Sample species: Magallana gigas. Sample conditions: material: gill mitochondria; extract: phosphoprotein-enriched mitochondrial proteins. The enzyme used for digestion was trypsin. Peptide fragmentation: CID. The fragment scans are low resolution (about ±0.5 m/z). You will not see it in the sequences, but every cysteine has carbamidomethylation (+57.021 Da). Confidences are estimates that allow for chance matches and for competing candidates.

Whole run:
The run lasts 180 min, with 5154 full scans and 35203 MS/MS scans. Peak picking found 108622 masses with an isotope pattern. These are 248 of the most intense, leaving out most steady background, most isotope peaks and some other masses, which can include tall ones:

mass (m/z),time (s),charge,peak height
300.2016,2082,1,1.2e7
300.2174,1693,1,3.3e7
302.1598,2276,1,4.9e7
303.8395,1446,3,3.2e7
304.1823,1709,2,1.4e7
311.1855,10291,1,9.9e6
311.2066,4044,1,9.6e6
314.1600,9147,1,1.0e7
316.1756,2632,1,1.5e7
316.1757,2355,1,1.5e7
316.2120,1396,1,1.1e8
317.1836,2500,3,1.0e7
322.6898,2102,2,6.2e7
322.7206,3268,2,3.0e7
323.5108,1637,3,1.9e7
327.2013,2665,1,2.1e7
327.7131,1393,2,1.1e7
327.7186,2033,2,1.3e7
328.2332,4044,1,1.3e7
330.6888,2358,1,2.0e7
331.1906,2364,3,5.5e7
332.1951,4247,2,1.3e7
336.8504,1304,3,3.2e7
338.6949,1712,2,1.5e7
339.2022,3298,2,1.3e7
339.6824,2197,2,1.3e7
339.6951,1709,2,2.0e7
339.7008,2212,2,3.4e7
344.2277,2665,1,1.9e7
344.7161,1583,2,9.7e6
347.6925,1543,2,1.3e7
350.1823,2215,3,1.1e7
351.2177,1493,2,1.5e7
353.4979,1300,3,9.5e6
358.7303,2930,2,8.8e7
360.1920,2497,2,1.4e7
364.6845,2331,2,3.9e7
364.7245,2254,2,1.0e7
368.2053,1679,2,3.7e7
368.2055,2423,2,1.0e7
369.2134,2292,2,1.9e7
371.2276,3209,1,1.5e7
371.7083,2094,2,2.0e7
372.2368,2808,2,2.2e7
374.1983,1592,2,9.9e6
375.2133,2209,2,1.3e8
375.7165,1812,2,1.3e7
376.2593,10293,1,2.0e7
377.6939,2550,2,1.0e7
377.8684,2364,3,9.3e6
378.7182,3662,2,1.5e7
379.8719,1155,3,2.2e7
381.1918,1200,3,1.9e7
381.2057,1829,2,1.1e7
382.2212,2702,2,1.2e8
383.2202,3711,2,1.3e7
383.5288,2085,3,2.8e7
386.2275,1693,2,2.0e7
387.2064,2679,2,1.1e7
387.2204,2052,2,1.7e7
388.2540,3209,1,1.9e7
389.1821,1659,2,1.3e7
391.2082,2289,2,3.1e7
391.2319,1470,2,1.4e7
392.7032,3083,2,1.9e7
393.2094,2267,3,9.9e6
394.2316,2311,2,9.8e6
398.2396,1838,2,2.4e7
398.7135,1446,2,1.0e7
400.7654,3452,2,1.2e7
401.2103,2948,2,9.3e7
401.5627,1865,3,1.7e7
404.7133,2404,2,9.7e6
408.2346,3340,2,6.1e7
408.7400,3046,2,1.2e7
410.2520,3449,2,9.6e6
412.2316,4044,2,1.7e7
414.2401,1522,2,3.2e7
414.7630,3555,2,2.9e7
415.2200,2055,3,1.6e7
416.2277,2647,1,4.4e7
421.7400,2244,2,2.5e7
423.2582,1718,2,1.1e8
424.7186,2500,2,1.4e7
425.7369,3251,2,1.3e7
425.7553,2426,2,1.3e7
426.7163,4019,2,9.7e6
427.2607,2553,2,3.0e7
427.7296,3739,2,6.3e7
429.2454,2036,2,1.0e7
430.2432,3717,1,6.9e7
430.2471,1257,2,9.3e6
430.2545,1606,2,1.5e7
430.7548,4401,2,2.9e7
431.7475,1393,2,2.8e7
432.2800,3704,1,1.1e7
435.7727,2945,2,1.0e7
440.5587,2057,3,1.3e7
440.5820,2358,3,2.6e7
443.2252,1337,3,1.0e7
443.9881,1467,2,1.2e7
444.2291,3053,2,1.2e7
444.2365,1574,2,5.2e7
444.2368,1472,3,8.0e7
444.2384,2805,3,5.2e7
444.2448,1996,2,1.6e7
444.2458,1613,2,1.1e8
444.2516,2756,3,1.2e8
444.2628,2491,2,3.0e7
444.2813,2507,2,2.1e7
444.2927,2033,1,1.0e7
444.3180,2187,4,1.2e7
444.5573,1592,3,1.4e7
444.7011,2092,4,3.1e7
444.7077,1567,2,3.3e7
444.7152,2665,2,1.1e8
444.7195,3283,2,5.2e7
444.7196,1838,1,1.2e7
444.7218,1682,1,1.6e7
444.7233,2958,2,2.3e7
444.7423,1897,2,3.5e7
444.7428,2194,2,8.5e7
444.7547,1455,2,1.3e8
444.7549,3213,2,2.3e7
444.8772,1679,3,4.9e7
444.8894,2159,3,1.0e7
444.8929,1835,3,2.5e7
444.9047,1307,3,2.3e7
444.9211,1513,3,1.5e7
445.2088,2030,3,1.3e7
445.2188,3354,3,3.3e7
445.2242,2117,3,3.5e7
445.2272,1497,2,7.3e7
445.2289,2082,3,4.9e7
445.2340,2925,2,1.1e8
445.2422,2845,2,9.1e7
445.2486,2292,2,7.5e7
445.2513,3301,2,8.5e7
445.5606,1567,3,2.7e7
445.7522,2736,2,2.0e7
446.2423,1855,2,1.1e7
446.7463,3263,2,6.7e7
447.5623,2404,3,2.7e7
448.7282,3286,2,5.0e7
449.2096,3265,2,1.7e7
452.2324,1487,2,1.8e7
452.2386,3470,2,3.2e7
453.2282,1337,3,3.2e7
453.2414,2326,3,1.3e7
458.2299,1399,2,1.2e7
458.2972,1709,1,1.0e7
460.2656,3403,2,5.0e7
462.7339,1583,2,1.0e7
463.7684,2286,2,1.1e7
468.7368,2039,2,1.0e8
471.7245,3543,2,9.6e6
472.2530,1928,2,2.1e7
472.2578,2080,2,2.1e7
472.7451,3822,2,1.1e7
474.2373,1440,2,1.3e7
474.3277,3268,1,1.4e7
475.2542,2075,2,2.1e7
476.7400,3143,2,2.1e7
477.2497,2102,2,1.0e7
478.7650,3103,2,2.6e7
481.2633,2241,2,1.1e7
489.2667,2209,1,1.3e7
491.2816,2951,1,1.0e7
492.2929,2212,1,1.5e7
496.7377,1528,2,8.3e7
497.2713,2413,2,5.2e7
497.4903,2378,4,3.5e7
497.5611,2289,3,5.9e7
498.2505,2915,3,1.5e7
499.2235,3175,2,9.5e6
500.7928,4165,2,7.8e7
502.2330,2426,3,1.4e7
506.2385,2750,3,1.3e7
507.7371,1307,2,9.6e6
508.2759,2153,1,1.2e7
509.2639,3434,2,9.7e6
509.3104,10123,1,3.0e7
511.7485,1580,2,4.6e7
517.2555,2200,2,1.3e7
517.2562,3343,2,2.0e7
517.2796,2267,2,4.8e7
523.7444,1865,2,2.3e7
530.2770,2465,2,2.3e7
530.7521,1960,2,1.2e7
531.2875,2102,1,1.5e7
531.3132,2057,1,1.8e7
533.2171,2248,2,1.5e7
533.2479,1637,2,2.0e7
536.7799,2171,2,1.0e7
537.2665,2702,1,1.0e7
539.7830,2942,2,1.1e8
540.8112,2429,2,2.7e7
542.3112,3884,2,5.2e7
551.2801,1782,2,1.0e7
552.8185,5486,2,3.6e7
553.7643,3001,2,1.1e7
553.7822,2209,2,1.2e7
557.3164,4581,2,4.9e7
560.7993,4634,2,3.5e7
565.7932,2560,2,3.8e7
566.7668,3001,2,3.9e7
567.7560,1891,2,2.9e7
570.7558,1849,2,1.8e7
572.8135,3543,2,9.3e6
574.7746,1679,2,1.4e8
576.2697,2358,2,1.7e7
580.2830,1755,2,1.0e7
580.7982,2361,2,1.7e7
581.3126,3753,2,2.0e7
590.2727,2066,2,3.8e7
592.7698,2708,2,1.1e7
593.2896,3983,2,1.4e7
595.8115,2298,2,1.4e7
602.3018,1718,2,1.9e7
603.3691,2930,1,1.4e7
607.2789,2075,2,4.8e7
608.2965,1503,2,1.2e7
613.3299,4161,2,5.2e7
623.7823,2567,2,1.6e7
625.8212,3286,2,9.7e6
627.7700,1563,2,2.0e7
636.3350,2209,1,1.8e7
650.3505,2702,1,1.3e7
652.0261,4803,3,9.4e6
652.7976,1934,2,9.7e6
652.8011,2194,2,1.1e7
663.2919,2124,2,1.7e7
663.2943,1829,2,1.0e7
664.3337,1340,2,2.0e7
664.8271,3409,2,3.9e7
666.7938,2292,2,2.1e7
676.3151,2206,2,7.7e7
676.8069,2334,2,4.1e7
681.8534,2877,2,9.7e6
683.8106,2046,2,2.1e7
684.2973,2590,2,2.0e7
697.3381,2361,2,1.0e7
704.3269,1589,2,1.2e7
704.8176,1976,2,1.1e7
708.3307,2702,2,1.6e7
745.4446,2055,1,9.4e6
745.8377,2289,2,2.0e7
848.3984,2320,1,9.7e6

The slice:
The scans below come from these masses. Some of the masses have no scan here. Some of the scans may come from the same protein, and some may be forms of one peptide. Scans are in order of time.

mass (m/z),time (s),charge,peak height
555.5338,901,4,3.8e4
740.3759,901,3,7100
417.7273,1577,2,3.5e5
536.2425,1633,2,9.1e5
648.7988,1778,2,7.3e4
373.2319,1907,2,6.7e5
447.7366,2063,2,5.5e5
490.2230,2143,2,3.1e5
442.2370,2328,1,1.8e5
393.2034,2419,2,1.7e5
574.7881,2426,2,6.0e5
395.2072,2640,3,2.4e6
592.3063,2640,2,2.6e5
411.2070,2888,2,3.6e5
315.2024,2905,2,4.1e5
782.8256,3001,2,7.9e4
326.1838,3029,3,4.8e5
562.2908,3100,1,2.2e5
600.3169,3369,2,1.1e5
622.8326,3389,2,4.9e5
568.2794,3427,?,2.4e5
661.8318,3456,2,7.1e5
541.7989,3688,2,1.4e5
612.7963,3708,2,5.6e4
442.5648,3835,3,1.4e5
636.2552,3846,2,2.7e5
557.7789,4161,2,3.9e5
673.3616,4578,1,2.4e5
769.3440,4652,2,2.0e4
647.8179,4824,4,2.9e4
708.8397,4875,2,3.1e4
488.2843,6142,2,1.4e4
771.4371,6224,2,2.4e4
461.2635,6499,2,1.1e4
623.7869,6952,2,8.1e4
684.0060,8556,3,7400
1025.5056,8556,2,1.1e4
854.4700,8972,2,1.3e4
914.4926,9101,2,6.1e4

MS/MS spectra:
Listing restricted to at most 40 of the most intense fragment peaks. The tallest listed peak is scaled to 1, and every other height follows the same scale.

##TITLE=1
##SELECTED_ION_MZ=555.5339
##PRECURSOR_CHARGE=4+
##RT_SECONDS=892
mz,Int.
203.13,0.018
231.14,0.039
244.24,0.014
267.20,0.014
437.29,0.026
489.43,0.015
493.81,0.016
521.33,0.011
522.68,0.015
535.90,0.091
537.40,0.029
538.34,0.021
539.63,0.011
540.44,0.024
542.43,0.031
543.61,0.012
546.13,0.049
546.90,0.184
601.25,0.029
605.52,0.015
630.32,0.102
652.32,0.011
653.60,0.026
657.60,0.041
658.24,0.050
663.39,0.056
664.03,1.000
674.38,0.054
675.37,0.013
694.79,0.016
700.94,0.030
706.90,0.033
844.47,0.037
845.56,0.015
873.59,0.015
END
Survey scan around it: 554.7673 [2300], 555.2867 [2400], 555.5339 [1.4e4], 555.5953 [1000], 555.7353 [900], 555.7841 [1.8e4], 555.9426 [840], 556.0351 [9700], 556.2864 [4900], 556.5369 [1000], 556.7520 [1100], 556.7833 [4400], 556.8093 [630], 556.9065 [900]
Peak assignments: y6 = 630.32, y18^3 = 601.25, y20^3 +TS = 664.03, y21^3 +E = 706.90, b2 +TE = 231.14
Sequence: TETSSSTTSKPRPASATVGEPK (prob. 90%)
Source protein: Microtubule-associated protein futsch (CGI_10019640, K1PNL0, Magallana gigas)

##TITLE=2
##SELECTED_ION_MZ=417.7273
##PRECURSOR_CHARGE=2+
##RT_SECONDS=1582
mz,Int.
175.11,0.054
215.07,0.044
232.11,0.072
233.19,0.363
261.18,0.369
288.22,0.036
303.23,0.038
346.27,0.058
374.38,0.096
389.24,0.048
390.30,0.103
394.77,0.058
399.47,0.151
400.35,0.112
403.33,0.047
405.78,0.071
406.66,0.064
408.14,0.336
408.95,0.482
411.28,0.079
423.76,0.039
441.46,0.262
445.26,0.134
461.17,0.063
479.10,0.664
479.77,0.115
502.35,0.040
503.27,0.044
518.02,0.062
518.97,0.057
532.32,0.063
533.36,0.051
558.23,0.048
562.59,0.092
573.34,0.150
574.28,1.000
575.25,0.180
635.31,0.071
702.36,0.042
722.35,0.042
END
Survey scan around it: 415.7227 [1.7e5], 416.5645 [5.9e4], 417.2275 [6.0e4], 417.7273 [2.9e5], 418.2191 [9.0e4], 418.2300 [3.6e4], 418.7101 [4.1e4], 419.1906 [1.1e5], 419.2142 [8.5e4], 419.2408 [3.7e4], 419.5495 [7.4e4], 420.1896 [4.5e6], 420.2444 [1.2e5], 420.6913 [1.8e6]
Peak assignments: y1 +R = 175.11, y2 +Q = 303.23, y3 +A = 374.38, y4 +A = 445.26, y5 +E = 574.28, b2 +FI = 261.18, b3 +E = 390.30, b4 +A = 461.17, b5 +A = 532.32, a2 = 233.19, p-18^2 = 408.95, y5+i = 575.25
Sequence: FIEAAQR (prob. 80%)
Source protein: COP9 signalosome complex subunit 4 (CGI_10019314, K1R3V8, Magallana gigas), if the peptide is right

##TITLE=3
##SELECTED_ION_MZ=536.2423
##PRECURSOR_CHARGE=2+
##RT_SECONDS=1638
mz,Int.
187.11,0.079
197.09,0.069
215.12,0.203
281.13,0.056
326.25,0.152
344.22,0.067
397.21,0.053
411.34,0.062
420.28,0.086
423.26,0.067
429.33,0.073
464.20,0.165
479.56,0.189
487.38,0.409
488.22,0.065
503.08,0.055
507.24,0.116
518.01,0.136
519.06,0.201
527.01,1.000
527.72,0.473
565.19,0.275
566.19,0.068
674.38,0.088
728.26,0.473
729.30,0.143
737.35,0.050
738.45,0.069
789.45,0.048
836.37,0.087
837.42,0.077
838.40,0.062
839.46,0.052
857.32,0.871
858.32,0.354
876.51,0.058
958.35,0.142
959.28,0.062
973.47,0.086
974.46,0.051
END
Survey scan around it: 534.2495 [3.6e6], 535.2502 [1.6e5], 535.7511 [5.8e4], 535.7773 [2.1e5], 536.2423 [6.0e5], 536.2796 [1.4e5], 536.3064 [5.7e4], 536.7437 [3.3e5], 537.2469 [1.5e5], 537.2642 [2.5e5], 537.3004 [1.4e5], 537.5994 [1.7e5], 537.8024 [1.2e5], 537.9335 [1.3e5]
Peak assignments: y3 +CER = 464.20, y4 +T = 565.19, y5 +Y = 728.26, y6 +E = 857.32, y6^2 = 429.33, y7 +T = 958.35, y7^2 = 479.56, b2 +IT = 215.12, b3 +E = 344.22, b4 +Y = 507.24, y6-18^2 = 420.28, b2-18 = 197.09, b3-18 = 326.25, a2 = 187.11, p-18^2 = 527.01, y4+i = 566.19, y5+i = 729.30, y6+i = 858.32, y7+i = 959.28
Sequence: ITEYTCER (prob. 99%)
Source protein: protein-tyrosine-phosphatase (A0A8W8J8L1, Magallana gigas)

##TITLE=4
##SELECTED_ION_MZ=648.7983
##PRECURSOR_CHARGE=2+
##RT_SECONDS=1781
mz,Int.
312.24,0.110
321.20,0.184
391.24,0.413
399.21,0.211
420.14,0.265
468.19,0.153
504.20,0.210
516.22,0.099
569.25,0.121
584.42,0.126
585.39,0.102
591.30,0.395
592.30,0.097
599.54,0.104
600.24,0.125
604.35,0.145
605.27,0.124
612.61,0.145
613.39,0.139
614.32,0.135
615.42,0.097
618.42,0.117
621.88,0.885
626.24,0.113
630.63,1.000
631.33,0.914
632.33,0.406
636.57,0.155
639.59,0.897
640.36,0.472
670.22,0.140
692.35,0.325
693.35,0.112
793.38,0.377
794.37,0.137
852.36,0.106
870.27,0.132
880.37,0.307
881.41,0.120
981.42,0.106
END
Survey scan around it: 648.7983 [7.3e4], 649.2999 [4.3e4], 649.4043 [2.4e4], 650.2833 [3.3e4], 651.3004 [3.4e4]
Peak assignments: y3 +SER = 391.24, y5 +SL = 591.30, y6 +T = 692.35, y7 +T = 793.38, y8 +S = 880.37, y9 +T = 981.42, y11^2 +AD = 584.42, b4-18 = 399.21, b5 or y4 = 504.20, p-18^2 = 639.59, y5+i = 592.30, y6+i = 693.35, y7+i = 794.37, y8+i = 881.41
Sequence: EADTSTTSLSER (prob. 99%)
Source protein: Protein phosphatase 1 regulatory subunit 12B (CGI_10013111, K1P3Q3, Magallana gigas)

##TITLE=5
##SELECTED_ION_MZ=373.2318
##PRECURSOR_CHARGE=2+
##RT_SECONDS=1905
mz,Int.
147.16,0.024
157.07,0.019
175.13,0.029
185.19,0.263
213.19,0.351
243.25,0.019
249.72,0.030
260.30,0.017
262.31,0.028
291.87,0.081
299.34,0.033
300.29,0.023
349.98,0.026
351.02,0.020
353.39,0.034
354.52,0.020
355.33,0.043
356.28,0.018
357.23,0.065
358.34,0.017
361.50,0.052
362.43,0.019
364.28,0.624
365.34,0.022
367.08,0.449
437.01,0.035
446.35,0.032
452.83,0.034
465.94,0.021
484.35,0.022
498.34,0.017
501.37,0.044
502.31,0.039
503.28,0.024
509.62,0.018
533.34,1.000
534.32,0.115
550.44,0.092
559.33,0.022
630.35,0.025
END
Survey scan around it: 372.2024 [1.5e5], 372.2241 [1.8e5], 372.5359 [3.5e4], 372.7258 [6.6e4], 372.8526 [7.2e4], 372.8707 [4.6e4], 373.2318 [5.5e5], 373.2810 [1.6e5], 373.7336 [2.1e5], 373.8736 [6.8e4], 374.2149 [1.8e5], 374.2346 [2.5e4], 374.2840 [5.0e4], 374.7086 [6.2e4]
Peak assignments: y1 +R = 175.13, y2 +S = 262.31, y4 +AL = 446.35, y5 +S = 533.34, b2 +LV = 213.19, b5 +SAL = 484.35, y3-18 = 357.23, a2 = 185.19, p-18^2 = 364.28, y3-18+i = 358.34, y5+i = 534.32
Sequence: LVSALSR (prob. 35%)
Source protein: Kynurenine--oxoglutarate transaminase 3 (CGI_10005770, K1PWD7, Magallana gigas), if the peptide is right

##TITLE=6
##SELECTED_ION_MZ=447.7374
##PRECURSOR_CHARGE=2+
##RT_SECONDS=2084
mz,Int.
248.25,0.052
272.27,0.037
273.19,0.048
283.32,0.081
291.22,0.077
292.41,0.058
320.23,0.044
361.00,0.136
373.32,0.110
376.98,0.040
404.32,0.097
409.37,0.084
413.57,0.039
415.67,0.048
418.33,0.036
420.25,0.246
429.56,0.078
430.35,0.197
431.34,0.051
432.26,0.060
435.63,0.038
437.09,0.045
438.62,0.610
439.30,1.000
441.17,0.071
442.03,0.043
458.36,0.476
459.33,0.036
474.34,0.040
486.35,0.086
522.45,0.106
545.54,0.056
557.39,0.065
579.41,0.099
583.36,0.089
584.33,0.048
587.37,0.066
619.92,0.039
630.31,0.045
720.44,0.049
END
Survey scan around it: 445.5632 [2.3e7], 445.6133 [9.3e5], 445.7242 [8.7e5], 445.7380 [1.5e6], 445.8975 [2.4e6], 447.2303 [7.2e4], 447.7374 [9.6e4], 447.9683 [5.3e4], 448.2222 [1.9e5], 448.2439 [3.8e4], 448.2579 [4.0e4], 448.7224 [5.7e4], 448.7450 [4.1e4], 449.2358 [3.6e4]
Peak assignments: y2 +PR = 272.27, y3 +T = 373.32, y4 +L = 486.35, y5 +A = 557.39, y6^2 +Y = 361.00, y7^2 +S = 404.32, b4 = 409.37, b5 +L = 522.45, b3-18 = 320.23, p-18^2 = 438.62
Sequence: SSYALTPR (prob. 99%)
Source protein: Actin-binding LIM protein 1 (CGI_10015326, K1R4C2, Magallana gigas)

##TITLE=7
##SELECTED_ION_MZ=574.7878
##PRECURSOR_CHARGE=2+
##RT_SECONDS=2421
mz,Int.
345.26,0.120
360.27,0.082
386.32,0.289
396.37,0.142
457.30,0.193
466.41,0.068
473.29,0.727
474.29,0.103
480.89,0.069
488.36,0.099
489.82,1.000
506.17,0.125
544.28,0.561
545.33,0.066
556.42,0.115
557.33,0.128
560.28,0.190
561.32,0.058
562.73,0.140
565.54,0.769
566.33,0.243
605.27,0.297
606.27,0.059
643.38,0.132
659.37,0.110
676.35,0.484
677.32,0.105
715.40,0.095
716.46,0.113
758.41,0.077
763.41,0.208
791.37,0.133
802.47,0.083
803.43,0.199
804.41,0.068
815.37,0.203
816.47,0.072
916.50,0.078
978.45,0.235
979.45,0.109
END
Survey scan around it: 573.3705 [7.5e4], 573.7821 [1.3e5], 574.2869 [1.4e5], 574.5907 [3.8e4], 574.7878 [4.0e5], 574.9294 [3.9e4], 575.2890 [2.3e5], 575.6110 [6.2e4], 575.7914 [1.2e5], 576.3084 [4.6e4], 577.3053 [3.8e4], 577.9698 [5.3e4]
Peak assignments: y3 +PNR = 386.32, y4 +S = 473.29, y5 +A = 544.28, y6 +V = 643.38, y7 +D = 758.41, y8 +G = 815.37, y9 +Y = 978.45, y9^2 = 489.82, b5 = 506.17, b6 +V = 605.27, b7 +A = 676.35, b8 +S = 763.41, y9-18^2 = 480.89, p-18^2 = 565.54, y4+i = 474.29, y5+i = 545.33, b6+i = 606.27, b7+i = 677.32, y8+i = 816.47, y9+i = 979.45
Sequence: AVYGDVASPNR (prob. 99%)
Source protein: Annexin (CGI_10019493, K1RTF1, Magallana gigas)

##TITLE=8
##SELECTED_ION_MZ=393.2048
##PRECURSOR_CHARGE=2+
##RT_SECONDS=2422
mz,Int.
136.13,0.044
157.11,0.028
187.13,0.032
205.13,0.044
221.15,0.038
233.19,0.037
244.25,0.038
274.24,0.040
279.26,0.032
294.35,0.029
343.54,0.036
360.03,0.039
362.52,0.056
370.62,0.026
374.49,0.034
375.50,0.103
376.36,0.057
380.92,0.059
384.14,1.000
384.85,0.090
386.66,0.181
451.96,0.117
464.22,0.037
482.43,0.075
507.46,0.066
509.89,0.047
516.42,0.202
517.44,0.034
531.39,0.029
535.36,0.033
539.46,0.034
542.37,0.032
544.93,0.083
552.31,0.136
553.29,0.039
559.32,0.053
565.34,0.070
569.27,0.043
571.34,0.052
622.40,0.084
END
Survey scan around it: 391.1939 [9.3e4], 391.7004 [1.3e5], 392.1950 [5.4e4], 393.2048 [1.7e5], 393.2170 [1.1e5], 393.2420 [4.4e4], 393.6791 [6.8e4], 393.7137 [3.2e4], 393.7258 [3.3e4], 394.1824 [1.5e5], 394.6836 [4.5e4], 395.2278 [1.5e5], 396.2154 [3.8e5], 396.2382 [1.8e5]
Peak assignments: none made
Sequence: unassigned

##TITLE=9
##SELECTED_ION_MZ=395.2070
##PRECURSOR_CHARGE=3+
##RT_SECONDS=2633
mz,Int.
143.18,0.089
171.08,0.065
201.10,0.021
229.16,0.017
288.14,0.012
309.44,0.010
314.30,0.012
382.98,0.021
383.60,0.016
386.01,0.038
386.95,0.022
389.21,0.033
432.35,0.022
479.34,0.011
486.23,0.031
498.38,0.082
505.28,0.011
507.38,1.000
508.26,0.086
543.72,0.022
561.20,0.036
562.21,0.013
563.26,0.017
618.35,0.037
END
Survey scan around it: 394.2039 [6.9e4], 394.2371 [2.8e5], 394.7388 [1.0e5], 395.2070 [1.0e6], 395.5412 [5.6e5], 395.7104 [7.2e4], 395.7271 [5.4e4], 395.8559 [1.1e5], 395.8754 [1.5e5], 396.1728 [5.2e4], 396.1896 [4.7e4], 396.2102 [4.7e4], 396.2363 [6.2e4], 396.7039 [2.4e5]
Peak assignments: y3^2 +LIR = 201.10, y9^2 = 507.38, b2 +GL = 171.08, a2 = 143.18, y4-18 or y9-18^2 = 498.38, p-18^3 = 389.21
Sequence: GLGTHDSDLIR (prob. 90%)
Source protein: Annexin (CGI_10019493, K1RTF1, Magallana gigas)

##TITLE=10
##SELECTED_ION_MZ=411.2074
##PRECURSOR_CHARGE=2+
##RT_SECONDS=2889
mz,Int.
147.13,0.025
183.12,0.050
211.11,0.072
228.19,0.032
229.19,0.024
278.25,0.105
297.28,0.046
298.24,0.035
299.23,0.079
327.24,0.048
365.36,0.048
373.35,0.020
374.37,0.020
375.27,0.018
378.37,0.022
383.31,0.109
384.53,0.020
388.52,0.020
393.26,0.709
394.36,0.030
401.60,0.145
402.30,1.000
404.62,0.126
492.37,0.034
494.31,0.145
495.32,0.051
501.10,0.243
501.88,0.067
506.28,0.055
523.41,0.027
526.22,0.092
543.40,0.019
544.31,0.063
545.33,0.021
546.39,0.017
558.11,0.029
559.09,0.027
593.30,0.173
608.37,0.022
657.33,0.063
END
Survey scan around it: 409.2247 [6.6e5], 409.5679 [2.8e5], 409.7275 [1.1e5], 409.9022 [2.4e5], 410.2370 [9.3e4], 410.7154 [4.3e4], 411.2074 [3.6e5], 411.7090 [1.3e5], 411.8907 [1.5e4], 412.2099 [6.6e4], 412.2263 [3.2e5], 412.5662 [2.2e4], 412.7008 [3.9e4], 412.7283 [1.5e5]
Peak assignments: y1 +K = 147.13, y2 +M = 278.25, y3 +D = 393.26, y4 +L = 506.28, y5 +S = 593.30, y5^2 = 297.28, b2 +EV = 229.19, b5 +SLD = 544.31, b2-18 = 211.11, b5-18 = 526.22, b6-18 = 657.33, p-18^2 = 402.30, y3+i = 394.36, b5+i = 545.33
Sequence: EVSLDMK (prob. 95%)
Source protein: GOLD domain-containing protein (CGI_10015076, K1QBY6, Magallana gigas)

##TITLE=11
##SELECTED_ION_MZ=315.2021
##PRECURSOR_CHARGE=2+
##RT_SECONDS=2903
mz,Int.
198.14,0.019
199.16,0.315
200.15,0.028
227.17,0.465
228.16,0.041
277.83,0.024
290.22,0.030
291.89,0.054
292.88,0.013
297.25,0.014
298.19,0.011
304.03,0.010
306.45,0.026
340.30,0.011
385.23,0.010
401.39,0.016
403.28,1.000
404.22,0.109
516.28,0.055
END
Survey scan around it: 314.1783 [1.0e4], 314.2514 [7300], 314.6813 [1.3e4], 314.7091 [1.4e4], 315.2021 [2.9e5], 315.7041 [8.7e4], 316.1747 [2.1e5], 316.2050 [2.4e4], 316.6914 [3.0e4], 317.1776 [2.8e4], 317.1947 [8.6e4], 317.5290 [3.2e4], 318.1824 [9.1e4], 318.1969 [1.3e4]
Peak assignments: y5 = 403.28, y6 +I = 516.28, b2 +LI = 227.17, a2 = 199.16, y5+i = 404.22
Sequence: LIAGGAK (prob. 70%)
Source protein: Mechanosensory protein 2 (CGI_10014242, K1PY29, Magallana gigas), if the peptide is right

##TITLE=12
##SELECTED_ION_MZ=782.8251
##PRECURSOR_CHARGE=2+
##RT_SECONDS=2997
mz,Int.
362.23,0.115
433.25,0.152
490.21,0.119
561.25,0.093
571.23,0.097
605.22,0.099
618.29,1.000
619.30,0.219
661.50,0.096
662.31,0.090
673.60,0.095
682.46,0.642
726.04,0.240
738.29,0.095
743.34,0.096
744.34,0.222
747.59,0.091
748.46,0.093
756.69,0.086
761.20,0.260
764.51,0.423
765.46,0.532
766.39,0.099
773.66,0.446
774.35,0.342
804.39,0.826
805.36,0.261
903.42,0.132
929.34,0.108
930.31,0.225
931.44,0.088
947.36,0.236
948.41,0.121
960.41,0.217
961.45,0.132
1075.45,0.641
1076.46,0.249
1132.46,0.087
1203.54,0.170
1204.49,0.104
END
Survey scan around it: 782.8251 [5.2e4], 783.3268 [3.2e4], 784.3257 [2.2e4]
Peak assignments: y3 +EER = 433.25, y4 +Q = 561.25, y5 +G = 618.29, y6 +W = 804.39, y7 +V = 903.42, y8 +G = 960.41, y9 +N(+0.98) = 1075.45, y10 +Q = 1203.54, y11^2 +C = 682.46, y12^2 +S = 726.04, b3 +NSC = 362.23, b4 +Q = 490.21, b5 +N(+0.98) = 605.22, b7 +GV = 761.20, b8 +W = 947.36, b10 +GQ = 1132.46, b7-18 = 743.34, b7-17 = 744.34, b8-18 = 929.34, b8-17 = 930.31, p-18^2 = 773.66, y5+i = 619.30, y6+i = 805.36, b8-17+i = 931.44, b8+i = 948.41, y8+i = 961.45, y9+i = 1076.46, y10+i = 1204.49
Sequence: NSCQN(+0.98)GVWGQEER (prob. 99%)
Source protein: Galectin-4 (CGI_10015451, K1QS74, Magallana gigas)

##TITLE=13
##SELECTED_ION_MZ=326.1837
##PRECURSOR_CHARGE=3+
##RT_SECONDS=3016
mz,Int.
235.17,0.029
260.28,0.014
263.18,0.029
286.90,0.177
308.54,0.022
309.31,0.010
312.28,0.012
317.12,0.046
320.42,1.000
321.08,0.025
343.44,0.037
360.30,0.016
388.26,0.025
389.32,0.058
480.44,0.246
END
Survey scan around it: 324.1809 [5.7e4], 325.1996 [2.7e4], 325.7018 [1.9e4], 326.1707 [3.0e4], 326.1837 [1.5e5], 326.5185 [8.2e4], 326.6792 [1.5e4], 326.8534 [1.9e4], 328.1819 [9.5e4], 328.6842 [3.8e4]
Peak assignments: y4^2 = 286.90, y5^2 +I = 343.44, b3-17 = 388.26, p-18^3 = 320.42
Sequence: QYIFIHR (prob. 90%)
Source protein: protein-tyrosine-phosphatase (A0A8W8J8L1, Magallana gigas)

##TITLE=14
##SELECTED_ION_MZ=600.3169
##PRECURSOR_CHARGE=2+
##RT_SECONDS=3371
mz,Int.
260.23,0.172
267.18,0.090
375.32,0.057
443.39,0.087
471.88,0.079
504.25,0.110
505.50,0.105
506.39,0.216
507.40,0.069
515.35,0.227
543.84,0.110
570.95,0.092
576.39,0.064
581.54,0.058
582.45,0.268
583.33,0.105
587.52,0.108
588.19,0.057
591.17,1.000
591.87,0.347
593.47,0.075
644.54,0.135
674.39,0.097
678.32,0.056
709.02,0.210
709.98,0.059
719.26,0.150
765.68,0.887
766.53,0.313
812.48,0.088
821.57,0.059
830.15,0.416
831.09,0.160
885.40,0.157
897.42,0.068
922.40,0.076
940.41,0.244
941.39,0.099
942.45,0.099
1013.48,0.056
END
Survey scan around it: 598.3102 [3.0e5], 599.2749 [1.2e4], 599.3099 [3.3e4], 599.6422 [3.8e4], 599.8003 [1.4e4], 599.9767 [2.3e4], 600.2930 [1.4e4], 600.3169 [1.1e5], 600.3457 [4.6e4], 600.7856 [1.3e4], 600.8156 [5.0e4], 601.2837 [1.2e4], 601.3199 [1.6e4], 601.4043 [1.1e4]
Peak assignments: y2 +IK = 260.23, y3 +D = 375.32, y4 +E = 504.25, y6 +GI = 674.39, y8 +PN = 885.40, y8^2 = 443.39, y9 +G = 942.45, y9^2 = 471.88, y10^2 +S = 515.35, y11^2 +G = 543.84, b10 = 940.41, y10-18^2 = 506.39, b8-18 = 678.32, b10-18 = 922.40, p-18^2 = 591.17, b10+i = 941.39
Sequence: LGSGPNGIEDIK (prob. 99%)
Source protein: Ribosomal protein S6 kinase (A0A8W8J9Q4, Magallana gigas)

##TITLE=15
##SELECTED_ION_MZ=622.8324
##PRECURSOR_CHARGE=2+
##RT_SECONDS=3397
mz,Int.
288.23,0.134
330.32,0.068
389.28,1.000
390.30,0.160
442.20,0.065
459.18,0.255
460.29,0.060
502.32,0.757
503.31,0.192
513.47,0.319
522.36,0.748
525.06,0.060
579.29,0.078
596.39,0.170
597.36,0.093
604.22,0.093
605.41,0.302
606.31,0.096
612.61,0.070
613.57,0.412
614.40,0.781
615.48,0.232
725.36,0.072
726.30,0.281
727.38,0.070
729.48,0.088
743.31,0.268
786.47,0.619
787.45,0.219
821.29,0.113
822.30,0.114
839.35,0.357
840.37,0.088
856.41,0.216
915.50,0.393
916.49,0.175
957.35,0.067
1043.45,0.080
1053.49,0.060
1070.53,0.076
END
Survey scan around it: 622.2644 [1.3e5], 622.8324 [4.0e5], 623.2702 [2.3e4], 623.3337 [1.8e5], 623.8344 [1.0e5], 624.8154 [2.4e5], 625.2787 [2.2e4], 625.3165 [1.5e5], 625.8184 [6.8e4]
Peak assignments: y2 +IR = 288.23, y3 +T = 389.28, y4 +I = 502.32, y6 +NI = 729.48, y7 +G = 786.47, y8 +E = 915.50, y9 +Q = 1043.45, y9^2 = 522.36, y10^2 +N = 579.29, b3 +SNQ = 330.32, b4 +E = 459.18, b7 +GNI = 743.31, b8 +I = 856.41, b9 +T = 957.35, b10 +I = 1070.53, y9-18^2 = 513.47, b4-17 = 442.20, b7-18 = 725.36, b7-17 = 726.30, b8-17 = 839.35, b10-17 = 1053.49, p-18^2 = 613.57, y3+i = 390.30, b4+i = 460.29, y4+i = 503.31, b7-17+i = 727.38, y7+i = 787.45, b8-17+i = 840.37, y8+i = 916.49
Sequence: SNQEGNIITIR (prob. 99%)
Source protein: a variant or close relative of protein-tyrosine-phosphatase (A0A8W8J8L1, Magallana gigas)

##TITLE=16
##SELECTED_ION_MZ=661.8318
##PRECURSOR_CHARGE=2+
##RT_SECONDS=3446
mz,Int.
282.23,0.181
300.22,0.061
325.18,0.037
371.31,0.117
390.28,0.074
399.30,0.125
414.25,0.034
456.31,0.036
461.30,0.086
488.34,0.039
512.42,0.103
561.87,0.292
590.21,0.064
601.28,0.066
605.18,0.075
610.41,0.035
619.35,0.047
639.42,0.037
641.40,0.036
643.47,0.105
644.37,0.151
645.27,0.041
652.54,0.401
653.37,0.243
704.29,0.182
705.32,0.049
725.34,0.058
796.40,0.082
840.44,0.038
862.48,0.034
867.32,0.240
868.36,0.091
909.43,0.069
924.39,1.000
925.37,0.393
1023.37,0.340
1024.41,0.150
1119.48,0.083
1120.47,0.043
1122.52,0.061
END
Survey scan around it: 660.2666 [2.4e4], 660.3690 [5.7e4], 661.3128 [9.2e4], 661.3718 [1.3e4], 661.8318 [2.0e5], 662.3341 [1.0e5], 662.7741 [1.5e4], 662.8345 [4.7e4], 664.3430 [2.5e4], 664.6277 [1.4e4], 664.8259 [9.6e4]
Peak assignments: y4 = 390.28, y5 +A = 461.30, y6 +E = 590.21, y7 +N = 704.29, y8 +Y = 867.32, y9 +G = 924.39, y10 +V = 1023.37, y10^2 = 512.42, y11 +V = 1122.52, y11^2 = 561.87, y12^2 +S = 605.18, b3 +LSV = 300.22, b4 +V = 399.30, b5 +G = 456.31, b6 +Y = 619.35, b8 +NE = 862.48, b11 +AGE = 1119.48, b3-18 = 282.23, b6-18 = 601.28, a4 = 371.31, p-18^2 = 652.54, y7+i = 705.32, y8+i = 868.36, y9+i = 925.37, y10+i = 1024.41, b11+i = 1120.47
Sequence: LSVVGYNEAGEGK (prob. 99%)
Source protein: protein-tyrosine-phosphatase (A0A8W8J8L1, Magallana gigas)

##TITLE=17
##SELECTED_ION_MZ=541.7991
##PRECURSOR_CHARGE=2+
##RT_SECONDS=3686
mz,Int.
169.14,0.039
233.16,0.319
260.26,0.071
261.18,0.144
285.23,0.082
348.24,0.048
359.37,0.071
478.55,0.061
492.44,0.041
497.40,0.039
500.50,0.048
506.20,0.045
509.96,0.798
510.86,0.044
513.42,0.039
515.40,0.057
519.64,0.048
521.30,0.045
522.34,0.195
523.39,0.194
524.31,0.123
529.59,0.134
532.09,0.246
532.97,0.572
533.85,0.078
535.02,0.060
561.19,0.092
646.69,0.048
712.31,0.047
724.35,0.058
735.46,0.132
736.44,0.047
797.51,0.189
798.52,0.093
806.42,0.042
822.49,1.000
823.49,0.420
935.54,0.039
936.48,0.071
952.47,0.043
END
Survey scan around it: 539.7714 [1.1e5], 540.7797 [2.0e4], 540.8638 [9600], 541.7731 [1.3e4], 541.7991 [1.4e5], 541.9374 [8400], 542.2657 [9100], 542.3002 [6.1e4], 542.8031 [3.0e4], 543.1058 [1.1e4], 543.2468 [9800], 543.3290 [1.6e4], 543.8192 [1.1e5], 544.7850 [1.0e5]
Peak assignments: y2 +LK = 260.26, y3 +V = 359.37, y4 +Y = 522.34, y6 +NV = 735.46, y7 +S = 822.49, y8 +I = 935.54, b2 +M(+15.99)I = 261.18, b3 +S = 348.24, b5 +NV = 561.19, b6 +Y = 724.35, b8 +VL = 936.48, b7-17 = 806.42, a2 = 233.16, p-18^2 = 532.97, y6+i = 736.44
Sequence: M(+15.99)ISNVYVLK (prob. 99%)
Source protein: protein-tyrosine-phosphatase (A0A8W8J8L1, Magallana gigas)

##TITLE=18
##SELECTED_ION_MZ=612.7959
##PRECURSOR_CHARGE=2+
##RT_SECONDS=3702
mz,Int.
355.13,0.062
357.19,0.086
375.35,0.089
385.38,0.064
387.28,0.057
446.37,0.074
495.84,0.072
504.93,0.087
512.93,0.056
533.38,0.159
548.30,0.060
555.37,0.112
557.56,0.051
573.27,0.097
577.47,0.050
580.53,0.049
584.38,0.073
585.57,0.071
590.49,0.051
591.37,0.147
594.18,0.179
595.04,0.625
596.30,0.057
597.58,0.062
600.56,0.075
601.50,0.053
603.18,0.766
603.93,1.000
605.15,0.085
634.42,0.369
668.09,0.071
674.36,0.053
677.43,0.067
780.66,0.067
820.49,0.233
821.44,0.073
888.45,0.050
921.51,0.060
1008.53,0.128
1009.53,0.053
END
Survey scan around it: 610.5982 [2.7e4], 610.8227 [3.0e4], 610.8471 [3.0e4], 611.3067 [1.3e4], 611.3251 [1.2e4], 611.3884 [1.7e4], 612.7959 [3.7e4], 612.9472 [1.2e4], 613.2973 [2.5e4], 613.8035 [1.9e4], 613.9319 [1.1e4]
Peak assignments: y3 +SLR = 375.35, y4 +A = 446.37, y5 +S = 533.38, y6 +T = 634.42, y7 +W = 820.49, y8 +T = 921.51, y9 +S = 1008.53, y9^2 = 504.93, b5 = 591.37, y3-18 = 357.19, b4-18 = 387.28, b5-18 = 573.27, b6-18 = 674.36, p-18^2 = 603.93, y7+i = 821.44, y9+i = 1009.53
Sequence: TDSTWTSASLR (prob. 99%)
Source protein: Uncharacterized protein (A0A8W8IM82, Magallana gigas)

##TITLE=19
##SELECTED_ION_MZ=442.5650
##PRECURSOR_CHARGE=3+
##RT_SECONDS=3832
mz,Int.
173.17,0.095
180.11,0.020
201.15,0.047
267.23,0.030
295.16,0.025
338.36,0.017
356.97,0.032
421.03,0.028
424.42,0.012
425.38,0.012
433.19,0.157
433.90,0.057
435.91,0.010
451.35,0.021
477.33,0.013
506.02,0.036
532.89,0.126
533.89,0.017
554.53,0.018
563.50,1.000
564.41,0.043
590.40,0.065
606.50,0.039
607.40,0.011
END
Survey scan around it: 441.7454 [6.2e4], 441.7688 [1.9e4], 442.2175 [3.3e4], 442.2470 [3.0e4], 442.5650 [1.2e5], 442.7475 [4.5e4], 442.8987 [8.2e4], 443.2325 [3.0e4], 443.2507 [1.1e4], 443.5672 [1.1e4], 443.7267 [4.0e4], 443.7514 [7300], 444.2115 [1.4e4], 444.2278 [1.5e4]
Peak assignments: none made
Sequence: no reliable match

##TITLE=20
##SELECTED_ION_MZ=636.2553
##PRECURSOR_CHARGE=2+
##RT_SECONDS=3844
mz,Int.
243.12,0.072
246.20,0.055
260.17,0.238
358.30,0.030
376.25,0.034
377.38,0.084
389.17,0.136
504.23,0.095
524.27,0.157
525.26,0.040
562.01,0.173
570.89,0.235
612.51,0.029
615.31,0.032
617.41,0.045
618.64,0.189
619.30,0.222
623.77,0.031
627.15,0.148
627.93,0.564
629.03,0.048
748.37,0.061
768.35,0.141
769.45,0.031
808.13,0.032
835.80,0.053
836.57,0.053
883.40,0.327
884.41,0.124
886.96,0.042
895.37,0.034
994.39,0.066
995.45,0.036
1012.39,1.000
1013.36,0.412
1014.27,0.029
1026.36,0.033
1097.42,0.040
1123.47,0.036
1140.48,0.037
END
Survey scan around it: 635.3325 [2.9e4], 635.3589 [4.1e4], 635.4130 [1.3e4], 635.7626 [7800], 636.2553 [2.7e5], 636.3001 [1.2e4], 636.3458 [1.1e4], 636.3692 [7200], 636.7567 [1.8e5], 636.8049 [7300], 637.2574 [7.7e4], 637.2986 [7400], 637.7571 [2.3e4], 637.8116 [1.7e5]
Peak assignments: y2 +AR = 246.20, y3 +M = 377.38, y4 +F = 524.27, y6 +ED = 768.35, y7 +D = 883.40, y8 +E = 1012.39, y9 +Q = 1140.48, y9^2 = 570.89, b2 +MQ = 260.17, b3 +E = 389.17, b4 +D = 504.23, b6 +ED = 748.37, b7 +F = 895.37, b8 +M = 1026.36, b9 +A = 1097.42, y8-18 = 994.39, y9-17 = 1123.47, y9-18^2 = 562.01, b2-17 = 243.12, b5-18 = 615.31, p-18^2 = 627.15, y4+i = 525.26, y6+i = 769.45, y7+i = 884.41, y8+i = 1013.36
Sequence: MQEDEDFMAR (prob. 99%)
Source protein: Annexin (CGI_10019493, K1RTF1, Magallana gigas)

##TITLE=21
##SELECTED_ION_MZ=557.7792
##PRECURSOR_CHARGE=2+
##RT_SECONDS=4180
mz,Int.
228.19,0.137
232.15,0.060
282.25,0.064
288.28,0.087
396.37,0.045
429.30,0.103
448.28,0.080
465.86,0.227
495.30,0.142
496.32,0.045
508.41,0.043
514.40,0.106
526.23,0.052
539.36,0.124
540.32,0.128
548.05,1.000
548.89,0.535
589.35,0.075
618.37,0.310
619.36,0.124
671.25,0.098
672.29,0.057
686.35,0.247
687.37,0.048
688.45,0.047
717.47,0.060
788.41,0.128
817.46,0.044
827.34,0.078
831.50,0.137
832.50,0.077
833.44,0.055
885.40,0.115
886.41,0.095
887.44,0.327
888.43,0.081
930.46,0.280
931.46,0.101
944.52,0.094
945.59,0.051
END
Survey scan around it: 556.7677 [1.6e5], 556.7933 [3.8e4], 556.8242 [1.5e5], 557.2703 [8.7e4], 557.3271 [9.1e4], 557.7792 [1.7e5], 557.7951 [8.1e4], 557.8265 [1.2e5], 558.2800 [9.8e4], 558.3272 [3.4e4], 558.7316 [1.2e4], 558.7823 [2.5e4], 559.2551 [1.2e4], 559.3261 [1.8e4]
Peak assignments: y2 +LR = 288.28, y5 +GED = 589.35, y6 +P = 686.35, y8 +PF = 930.46, y8^2 = 465.86, y9^2 +P = 514.40, b3 +SPP = 282.25, b4 +F = 429.30, b5 +P = 526.23, b8 +GED = 827.34, y6+i = 687.37, y8+i = 931.46
Sequence: SPPFPGEDLR (prob. 99%)
Source protein: protein-tyrosine-phosphatase (A0A8W8J8L1, Magallana gigas)

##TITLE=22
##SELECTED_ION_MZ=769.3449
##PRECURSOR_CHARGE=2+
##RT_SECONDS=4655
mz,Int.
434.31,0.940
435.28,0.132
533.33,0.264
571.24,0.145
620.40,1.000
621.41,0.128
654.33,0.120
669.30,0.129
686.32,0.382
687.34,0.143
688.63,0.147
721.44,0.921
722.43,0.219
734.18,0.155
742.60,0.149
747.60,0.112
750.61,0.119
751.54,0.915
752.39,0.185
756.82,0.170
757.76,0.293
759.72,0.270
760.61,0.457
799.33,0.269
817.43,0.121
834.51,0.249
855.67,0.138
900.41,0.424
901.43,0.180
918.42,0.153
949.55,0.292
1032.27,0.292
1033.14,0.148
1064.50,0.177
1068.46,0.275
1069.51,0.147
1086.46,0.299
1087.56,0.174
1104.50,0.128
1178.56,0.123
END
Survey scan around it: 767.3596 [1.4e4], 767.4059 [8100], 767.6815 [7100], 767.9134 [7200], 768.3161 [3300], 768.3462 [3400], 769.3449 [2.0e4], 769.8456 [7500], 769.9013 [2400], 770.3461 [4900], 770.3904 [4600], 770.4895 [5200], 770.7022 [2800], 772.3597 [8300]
Peak assignments: y3 +MQR = 434.31, y4 +V = 533.33, y5 +S = 620.40, y6 +T = 721.44, y7 +L = 834.51, y8 +D = 949.55, y9 +D = 1064.50, y10 +N = 1178.56, y11^2 +E = 654.33, b7 = 817.43, b8 +T = 918.42, b10 +SV = 1104.50, b5-18 = 571.24, b6-18 = 686.32, b7-18 = 799.33, b8-18 = 900.41, b10-18 = 1086.46, p-18^2 = 760.61, y3+i = 435.28, y5+i = 621.41, b6-18+i = 687.34, y6+i = 722.43, b10-18+i = 1087.56
Sequence: ETENDDLTSVMQR (prob. 99%)
Source protein: Importin-7 (CGI_10022530, K1QD40, Magallana gigas)

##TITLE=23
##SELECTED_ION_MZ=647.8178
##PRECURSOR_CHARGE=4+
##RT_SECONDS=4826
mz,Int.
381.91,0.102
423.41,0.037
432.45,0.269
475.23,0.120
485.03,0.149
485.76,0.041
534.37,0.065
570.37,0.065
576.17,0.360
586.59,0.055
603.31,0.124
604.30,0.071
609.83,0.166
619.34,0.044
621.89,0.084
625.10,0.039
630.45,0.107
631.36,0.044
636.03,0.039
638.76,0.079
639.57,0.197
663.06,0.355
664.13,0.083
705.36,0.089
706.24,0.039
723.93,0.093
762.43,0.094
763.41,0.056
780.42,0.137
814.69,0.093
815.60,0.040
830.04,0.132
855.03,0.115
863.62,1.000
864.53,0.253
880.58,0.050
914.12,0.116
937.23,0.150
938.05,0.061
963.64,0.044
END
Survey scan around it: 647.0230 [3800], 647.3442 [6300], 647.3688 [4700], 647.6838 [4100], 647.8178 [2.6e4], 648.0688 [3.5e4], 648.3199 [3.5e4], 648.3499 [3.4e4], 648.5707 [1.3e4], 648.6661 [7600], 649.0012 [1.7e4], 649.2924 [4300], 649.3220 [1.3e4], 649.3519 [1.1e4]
Peak assignments: y4 = 475.23, y5 +Q = 603.31, y15^2 = 863.62, y15^3 = 576.17, y16^2 +T = 914.12, y16^3 = 609.83, y17^2 +V = 963.64, b5 = 534.37, b7 +EV = 762.43, b7^2 = 381.91, b8^2 +T = 432.45, b17^2 = 937.23, b18^3 or b6 = 663.06, b15^2 or y14^2 = 814.69, b7+i = 763.41
Sequence: HSLPVEVTPSDSHQLMNIQGQDR (prob. 99%)
Source protein: SAM domain-containing protein (A0A8W8MZ98, Magallana gigas)

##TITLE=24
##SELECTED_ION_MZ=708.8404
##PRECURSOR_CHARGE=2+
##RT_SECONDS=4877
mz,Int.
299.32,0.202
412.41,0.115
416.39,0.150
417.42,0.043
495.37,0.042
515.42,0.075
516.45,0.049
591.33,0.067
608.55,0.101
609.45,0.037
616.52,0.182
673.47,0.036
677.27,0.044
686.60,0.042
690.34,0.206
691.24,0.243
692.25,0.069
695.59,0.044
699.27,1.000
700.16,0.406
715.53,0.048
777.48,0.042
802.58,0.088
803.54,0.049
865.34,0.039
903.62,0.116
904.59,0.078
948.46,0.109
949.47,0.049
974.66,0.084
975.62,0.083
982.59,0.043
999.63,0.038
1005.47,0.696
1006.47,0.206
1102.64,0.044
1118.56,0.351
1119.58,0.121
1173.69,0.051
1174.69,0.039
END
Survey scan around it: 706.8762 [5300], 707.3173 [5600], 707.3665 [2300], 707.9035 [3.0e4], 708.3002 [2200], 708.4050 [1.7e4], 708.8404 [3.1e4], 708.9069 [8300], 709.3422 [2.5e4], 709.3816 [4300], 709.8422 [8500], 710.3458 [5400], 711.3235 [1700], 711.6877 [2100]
Peak assignments: none made
Sequence: unknown

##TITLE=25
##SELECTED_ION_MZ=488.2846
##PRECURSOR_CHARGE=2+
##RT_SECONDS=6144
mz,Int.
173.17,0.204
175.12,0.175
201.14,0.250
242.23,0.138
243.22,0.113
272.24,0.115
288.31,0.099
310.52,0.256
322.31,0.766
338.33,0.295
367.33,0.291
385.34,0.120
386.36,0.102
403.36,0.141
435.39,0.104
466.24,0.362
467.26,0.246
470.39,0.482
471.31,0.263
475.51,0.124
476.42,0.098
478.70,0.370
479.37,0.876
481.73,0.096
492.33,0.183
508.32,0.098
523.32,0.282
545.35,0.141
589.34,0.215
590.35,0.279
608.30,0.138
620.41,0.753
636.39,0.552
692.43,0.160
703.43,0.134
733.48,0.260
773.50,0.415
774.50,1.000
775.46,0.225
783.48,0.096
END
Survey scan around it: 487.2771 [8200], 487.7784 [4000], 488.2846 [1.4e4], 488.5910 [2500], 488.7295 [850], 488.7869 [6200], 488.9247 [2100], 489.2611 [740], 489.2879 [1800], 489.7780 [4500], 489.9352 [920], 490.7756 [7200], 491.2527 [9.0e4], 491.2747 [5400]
Peak assignments: y1 +R = 175.12, y2 +F = 322.31, y3 +L = 435.39, y4 +G = 492.33, y5 +Q = 620.41, y6 +I = 733.48, y6^2 = 367.33, b3-18 = 338.33, b4-18 = 466.24, b5-18 = 523.32, b6-18 = 636.39, b7-18 = 783.48, p-18^2 = 479.37
Sequence: ELIQGLFR (prob. 99%)
Source protein: Pyrroline-5-carboxylate reductase (CGI_10003622, K1QJ39, Magallana gigas)

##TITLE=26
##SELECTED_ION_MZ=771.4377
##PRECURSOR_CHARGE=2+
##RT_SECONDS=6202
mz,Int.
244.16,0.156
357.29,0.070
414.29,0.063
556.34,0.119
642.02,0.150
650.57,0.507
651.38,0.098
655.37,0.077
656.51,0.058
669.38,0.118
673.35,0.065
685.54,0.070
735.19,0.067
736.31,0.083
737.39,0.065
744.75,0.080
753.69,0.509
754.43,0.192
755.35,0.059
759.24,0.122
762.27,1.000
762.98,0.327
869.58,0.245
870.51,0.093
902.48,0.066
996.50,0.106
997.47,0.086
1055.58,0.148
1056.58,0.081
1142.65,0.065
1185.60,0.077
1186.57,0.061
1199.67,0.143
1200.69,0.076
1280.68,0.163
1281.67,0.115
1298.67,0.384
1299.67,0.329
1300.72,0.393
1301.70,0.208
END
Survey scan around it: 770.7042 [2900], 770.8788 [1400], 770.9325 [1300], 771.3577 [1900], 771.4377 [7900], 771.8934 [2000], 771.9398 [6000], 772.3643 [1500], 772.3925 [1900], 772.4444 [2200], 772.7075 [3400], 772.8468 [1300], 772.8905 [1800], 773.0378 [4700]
Peak assignments: y2 +PK = 244.16, y3 +I = 357.29, y5 +QA = 556.34, y6 +L = 669.38, y8 +VT = 869.58, y9 +W = 1055.58, y10 +S = 1142.65, y11 +G = 1199.67, y12 +T = 1300.72, y12^2 = 650.57, b6 = 673.35, b11 = 1185.60, b12 +I = 1298.67, y12-18^2 = 642.02, b6-18 = 655.37, b7-18 = 754.43, b12-18 = 1280.68, p-18^2 = 762.27, y8+i = 870.51, y9+i = 1056.58, b11+i = 1186.57, y11+i = 1200.69, b12+i = 1299.67, y12+i = 1301.70
Sequence: LQTGSWVTLQAIPK (prob. 99%)
Source protein: Galectin-4 (CGI_10015451, K1QS74, Magallana gigas)

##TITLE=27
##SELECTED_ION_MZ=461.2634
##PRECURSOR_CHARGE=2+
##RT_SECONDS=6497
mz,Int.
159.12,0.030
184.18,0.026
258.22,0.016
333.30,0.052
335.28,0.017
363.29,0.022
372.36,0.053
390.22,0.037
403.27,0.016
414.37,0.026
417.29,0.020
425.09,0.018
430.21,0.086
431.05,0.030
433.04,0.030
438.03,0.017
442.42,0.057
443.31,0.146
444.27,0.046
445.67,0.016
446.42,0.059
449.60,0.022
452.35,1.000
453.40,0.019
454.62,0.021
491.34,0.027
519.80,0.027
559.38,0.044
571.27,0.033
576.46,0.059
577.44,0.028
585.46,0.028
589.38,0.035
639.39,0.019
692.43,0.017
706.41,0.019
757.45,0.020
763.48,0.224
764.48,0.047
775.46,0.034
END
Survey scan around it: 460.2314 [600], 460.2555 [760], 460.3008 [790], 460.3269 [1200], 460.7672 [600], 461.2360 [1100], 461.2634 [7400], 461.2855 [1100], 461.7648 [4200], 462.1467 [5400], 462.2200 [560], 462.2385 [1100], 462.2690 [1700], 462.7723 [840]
Peak assignments: y2 +WK = 333.30, y3 +L = 446.42, y4 +L = 559.38, y6 +GF = 763.48, b4 = 363.29, b6 +LL = 589.38, b7 +W = 775.46, b6-18 = 571.27, b7-18 = 757.45, p-18^2 = 452.35, y6+i = 764.48
Sequence: GTGFLLWK (prob. 99%)
Source protein: Uncharacterized protein (CGI_10013101, K1PHI0, Magallana gigas)

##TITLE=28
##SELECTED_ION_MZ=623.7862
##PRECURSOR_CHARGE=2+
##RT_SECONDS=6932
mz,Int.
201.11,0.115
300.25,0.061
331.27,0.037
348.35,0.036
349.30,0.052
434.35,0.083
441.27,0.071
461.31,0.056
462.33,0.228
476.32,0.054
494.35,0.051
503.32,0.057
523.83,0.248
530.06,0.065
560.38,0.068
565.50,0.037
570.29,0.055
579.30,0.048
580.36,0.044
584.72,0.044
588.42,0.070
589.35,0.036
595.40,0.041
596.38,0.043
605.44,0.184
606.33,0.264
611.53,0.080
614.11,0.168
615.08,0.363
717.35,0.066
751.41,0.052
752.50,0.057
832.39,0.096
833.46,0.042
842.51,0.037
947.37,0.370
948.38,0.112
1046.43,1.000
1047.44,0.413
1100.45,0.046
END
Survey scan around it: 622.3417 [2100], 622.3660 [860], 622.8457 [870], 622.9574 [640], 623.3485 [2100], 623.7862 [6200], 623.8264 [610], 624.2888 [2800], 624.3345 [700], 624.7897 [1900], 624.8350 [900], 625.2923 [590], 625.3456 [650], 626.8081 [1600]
Peak assignments: y3 +YMK = 441.27, y4 +E = 570.29, y5 +F = 717.35, y6 +D = 832.39, y7 +D = 947.37, y8 +V = 1046.43, y8^2 = 523.83, b2 +SI = 201.11, b3 +V = 300.25, b9 = 1100.45, p-18^2 = 615.08, y6+i = 833.46, y7+i = 948.38, y8+i = 1047.44
Sequence: SIVDDFEYMK (prob. 99%)
Source protein: GOLD domain-containing protein (CGI_10015076, K1QBY6, Magallana gigas)

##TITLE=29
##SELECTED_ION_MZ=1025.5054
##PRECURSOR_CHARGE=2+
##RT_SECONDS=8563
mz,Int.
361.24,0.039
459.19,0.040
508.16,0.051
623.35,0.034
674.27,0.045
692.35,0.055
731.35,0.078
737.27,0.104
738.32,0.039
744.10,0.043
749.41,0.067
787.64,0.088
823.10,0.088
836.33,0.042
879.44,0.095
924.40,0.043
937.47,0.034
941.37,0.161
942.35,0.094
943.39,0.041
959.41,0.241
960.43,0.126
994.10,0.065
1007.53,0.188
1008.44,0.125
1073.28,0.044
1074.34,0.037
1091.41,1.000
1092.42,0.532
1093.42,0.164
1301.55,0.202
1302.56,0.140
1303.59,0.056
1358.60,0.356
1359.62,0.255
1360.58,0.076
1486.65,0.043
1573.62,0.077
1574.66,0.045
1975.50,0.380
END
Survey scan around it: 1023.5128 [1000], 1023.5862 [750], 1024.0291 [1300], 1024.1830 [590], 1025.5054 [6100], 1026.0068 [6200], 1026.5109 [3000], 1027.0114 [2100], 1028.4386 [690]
Peak assignments: y2 +WR = 361.24, y3 +F = 508.16, y4 +D = 623.35, y5 +N = 737.27, y6 +V = 836.33, y7 +T = 937.47, y9 +PG = 1091.41, y11 +PL = 1301.55, y12 +G = 1358.60, y13 +Q = 1486.65, y13^2 = 744.10, y14 +S = 1573.62, y14^2 = 787.64, y15^2 +A = 823.10, y16^2 +I = 879.44, b6 = 692.35, b7 +G = 749.41, b9 +PL = 959.41, b4-18 = 459.19, b6-18 = 674.27, b7-18 = 731.35, b9-18 = 941.37, y5+i = 738.32, b9+i = 960.43, y9+i = 1092.42, y11+i = 1302.56, y12+i = 1359.62, y14+i = 1574.66
Sequence: EYIASQGPLPGTVNDFWR (prob. 99%)
Source protein: protein-tyrosine-phosphatase (A0A8W8J8L1, Magallana gigas)

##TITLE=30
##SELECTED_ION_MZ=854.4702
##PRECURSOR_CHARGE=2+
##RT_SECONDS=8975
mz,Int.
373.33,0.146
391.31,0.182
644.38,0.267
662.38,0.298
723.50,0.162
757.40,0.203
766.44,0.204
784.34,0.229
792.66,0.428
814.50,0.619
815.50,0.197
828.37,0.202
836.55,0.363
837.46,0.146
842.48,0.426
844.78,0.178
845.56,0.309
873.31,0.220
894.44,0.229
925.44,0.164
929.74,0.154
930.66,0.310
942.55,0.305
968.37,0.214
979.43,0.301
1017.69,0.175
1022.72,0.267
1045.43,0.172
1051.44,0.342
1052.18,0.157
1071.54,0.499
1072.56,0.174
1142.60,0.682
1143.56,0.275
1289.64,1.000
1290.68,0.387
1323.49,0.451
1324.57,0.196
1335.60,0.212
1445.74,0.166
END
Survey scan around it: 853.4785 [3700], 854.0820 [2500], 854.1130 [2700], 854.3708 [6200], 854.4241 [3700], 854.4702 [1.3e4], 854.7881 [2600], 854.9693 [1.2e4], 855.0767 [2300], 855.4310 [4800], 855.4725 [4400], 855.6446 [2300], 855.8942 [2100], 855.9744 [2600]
Peak assignments: y3 +LLK = 373.33, y6 +DGV = 644.38, y7 +I = 757.40, y8 +G = 814.50, y9 +Q = 942.55, y10 +E = 1071.54, y11 +A = 1142.60, y12 +F = 1289.64, y14 +GV = 1445.74, y14^2 = 723.50, b7 = 766.44, b8 +Q = 894.44, b13 = 1335.60, y9-17 = 925.44, a4 = 391.31, p-18^2 = 845.56, y8+i = 815.50, y10+i = 1072.56, y11+i = 1143.56, y12+i = 1290.68
Sequence: YVGVFAEQGIDGVLLK (prob. 99%)
Source protein: a variant or close relative of SAM domain-containing protein (A0A8W8MZ98, Magallana gigas)

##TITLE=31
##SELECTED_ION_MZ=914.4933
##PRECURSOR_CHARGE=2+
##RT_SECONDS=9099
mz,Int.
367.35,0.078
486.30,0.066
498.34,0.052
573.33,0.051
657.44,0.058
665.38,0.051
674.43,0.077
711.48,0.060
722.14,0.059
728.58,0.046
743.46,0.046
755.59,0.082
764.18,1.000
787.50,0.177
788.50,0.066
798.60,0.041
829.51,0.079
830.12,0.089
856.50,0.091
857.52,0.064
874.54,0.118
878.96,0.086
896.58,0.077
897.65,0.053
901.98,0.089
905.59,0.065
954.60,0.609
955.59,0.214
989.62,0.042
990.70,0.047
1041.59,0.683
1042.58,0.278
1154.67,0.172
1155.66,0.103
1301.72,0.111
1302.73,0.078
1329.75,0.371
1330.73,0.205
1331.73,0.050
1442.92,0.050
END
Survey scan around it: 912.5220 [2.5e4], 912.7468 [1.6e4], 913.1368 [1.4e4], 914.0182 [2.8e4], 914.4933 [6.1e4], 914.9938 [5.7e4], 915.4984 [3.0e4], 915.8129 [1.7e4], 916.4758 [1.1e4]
Peak assignments: y6 = 728.58, y8 +PE = 954.60, y9 +S = 1041.59, y10 +L = 1154.67, y11 +F = 1301.72, y13^2 +PQ = 764.18, y14^2 +M = 829.51, b6 = 674.43, b7 +L = 787.50, b8 +S = 874.54, y6-17 = 711.48, b8-18 = 856.50, p-18^2 = 905.59, b7+i = 788.50, y8+i = 955.59, y9+i = 1042.58, y10+i = 1155.66, y11+i = 1302.73
Sequence: LGMPQFLSPEAQQLLR (prob. 99%)
Source protein: Ribosomal protein S6 kinase (A0A8W8J9Q4, Magallana gigas)

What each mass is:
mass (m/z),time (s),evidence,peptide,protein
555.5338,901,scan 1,TETSSSTTSKPRPASATVGEPK,Microtubule-associated protein futsch (K1PNL0)
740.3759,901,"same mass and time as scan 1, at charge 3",TETSSSTTSKPRPASATVGEPK,Microtubule-associated protein futsch (K1PNL0)
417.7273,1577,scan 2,FIEAAQR (uncertain),"COP9 signalosome complex subunit 4 (K1R3V8), if the peptide is right"
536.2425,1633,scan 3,ITEYTCER,protein-tyrosine-phosphatase (A0A8W8J8L1)
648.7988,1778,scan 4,EADTSTTSLSER,Protein phosphatase 1 regulatory subunit 12B (K1P3Q3)
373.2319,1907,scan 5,LVSALSR (only a guess),"Kynurenine--oxoglutarate transaminase 3 (K1PWD7), if the peptide is right"
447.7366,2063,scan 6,SSYALTPR,Actin-binding LIM protein 1 (K1R4C2)
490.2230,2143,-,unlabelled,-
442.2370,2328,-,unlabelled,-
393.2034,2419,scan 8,unlabelled,-
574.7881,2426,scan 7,AVYGDVASPNR,Annexin (K1RTF1)
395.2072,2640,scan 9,GLGTHDSDLIR,Annexin (K1RTF1)
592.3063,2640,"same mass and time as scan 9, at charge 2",GLGTHDSDLIR,Annexin (K1RTF1)
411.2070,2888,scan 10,EVSLDMK,GOLD domain-containing protein (K1QBY6)
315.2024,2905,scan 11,LIAGGAK (uncertain),"Mechanosensory protein 2 (K1PY29), if the peptide is right"
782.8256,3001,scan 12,NSCQN(+0.98)GVWGQEER,Galectin-4 (K1QS74)
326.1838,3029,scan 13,QYIFIHR,protein-tyrosine-phosphatase (A0A8W8J8L1)
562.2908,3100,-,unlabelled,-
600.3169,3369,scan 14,LGSGPNGIEDIK,Ribosomal protein S6 kinase (A0A8W8J9Q4)
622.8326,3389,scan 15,SNQEGNIITIR,a variant or close relative of protein-tyrosine-phosphatase (A0A8W8J8L1)
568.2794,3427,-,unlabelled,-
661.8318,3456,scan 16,LSVVGYNEAGEGK,protein-tyrosine-phosphatase (A0A8W8J8L1)
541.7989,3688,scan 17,M(+15.99)ISNVYVLK,protein-tyrosine-phosphatase (A0A8W8J8L1)
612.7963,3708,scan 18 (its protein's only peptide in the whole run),TDSTWTSASLR,Uncharacterized protein (A0A8W8IM82) (rests on one peptide)
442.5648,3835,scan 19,unlabelled,-
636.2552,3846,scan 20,MQEDEDFMAR,Annexin (K1RTF1)
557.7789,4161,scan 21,SPPFPGEDLR,protein-tyrosine-phosphatase (A0A8W8J8L1)
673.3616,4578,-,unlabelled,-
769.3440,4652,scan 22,ETENDDLTSVMQR,Importin-7 (K1QD40)
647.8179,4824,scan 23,HSLPVEVTPSDSHQLMNIQGQDR,SAM domain-containing protein (A0A8W8MZ98)
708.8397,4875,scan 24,unlabelled,-
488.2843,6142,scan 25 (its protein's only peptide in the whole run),ELIQGLFR,Pyrroline-5-carboxylate reductase (K1QJ39) (rests on one peptide)
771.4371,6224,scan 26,LQTGSWVTLQAIPK,Galectin-4 (K1QS74)
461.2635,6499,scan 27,GTGFLLWK,Uncharacterized protein (K1PHI0)
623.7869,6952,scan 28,SIVDDFEYMK,GOLD domain-containing protein (K1QBY6)
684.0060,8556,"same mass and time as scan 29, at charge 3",EYIASQGPLPGTVNDFWR,protein-tyrosine-phosphatase (A0A8W8J8L1)
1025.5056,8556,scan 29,EYIASQGPLPGTVNDFWR,protein-tyrosine-phosphatase (A0A8W8J8L1)
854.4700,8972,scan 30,YVGVFAEQGIDGVLLK,a variant or close relative of SAM domain-containing protein (A0A8W8MZ98)
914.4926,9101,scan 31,LGMPQFLSPEAQQLLR,Ribosomal protein S6 kinase (A0A8W8J9Q4)

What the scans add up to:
- Scans 3, 13, 15, 16, 17, 21 and 29: 7 peptides of protein-tyrosine-phosphatase (A0A8W8J8L1, Magallana gigas) or of its close relatives.
- Scans 7, 9 and 20: 3 peptides of Annexin (CGI_10019493, K1RTF1, Magallana gigas). These scans cover residues 195-204, 371-381 and 539-549 of its 597 residues.
- Scans 10 and 28: 2 peptides of GOLD domain-containing protein (CGI_10015076, K1QBY6, Magallana gigas). These scans cover residues 87-93 and 126-135 of its 185 residues.
- Scans 12 and 26: 2 peptides of Galectin-4 (CGI_10015451, K1QS74, Magallana gigas). These scans cover residues 379-392 and 428-440 of its 539 residues.
- Scans 14 and 31: 2 peptides of Ribosomal protein S6 kinase (A0A8W8J9Q4, Magallana gigas). These scans cover residues 275-290 and 301-312 of its 733 residues.
- Scans 23 and 30: 2 peptides of SAM domain-containing protein (A0A8W8MZ98, Magallana gigas) or of its close relatives.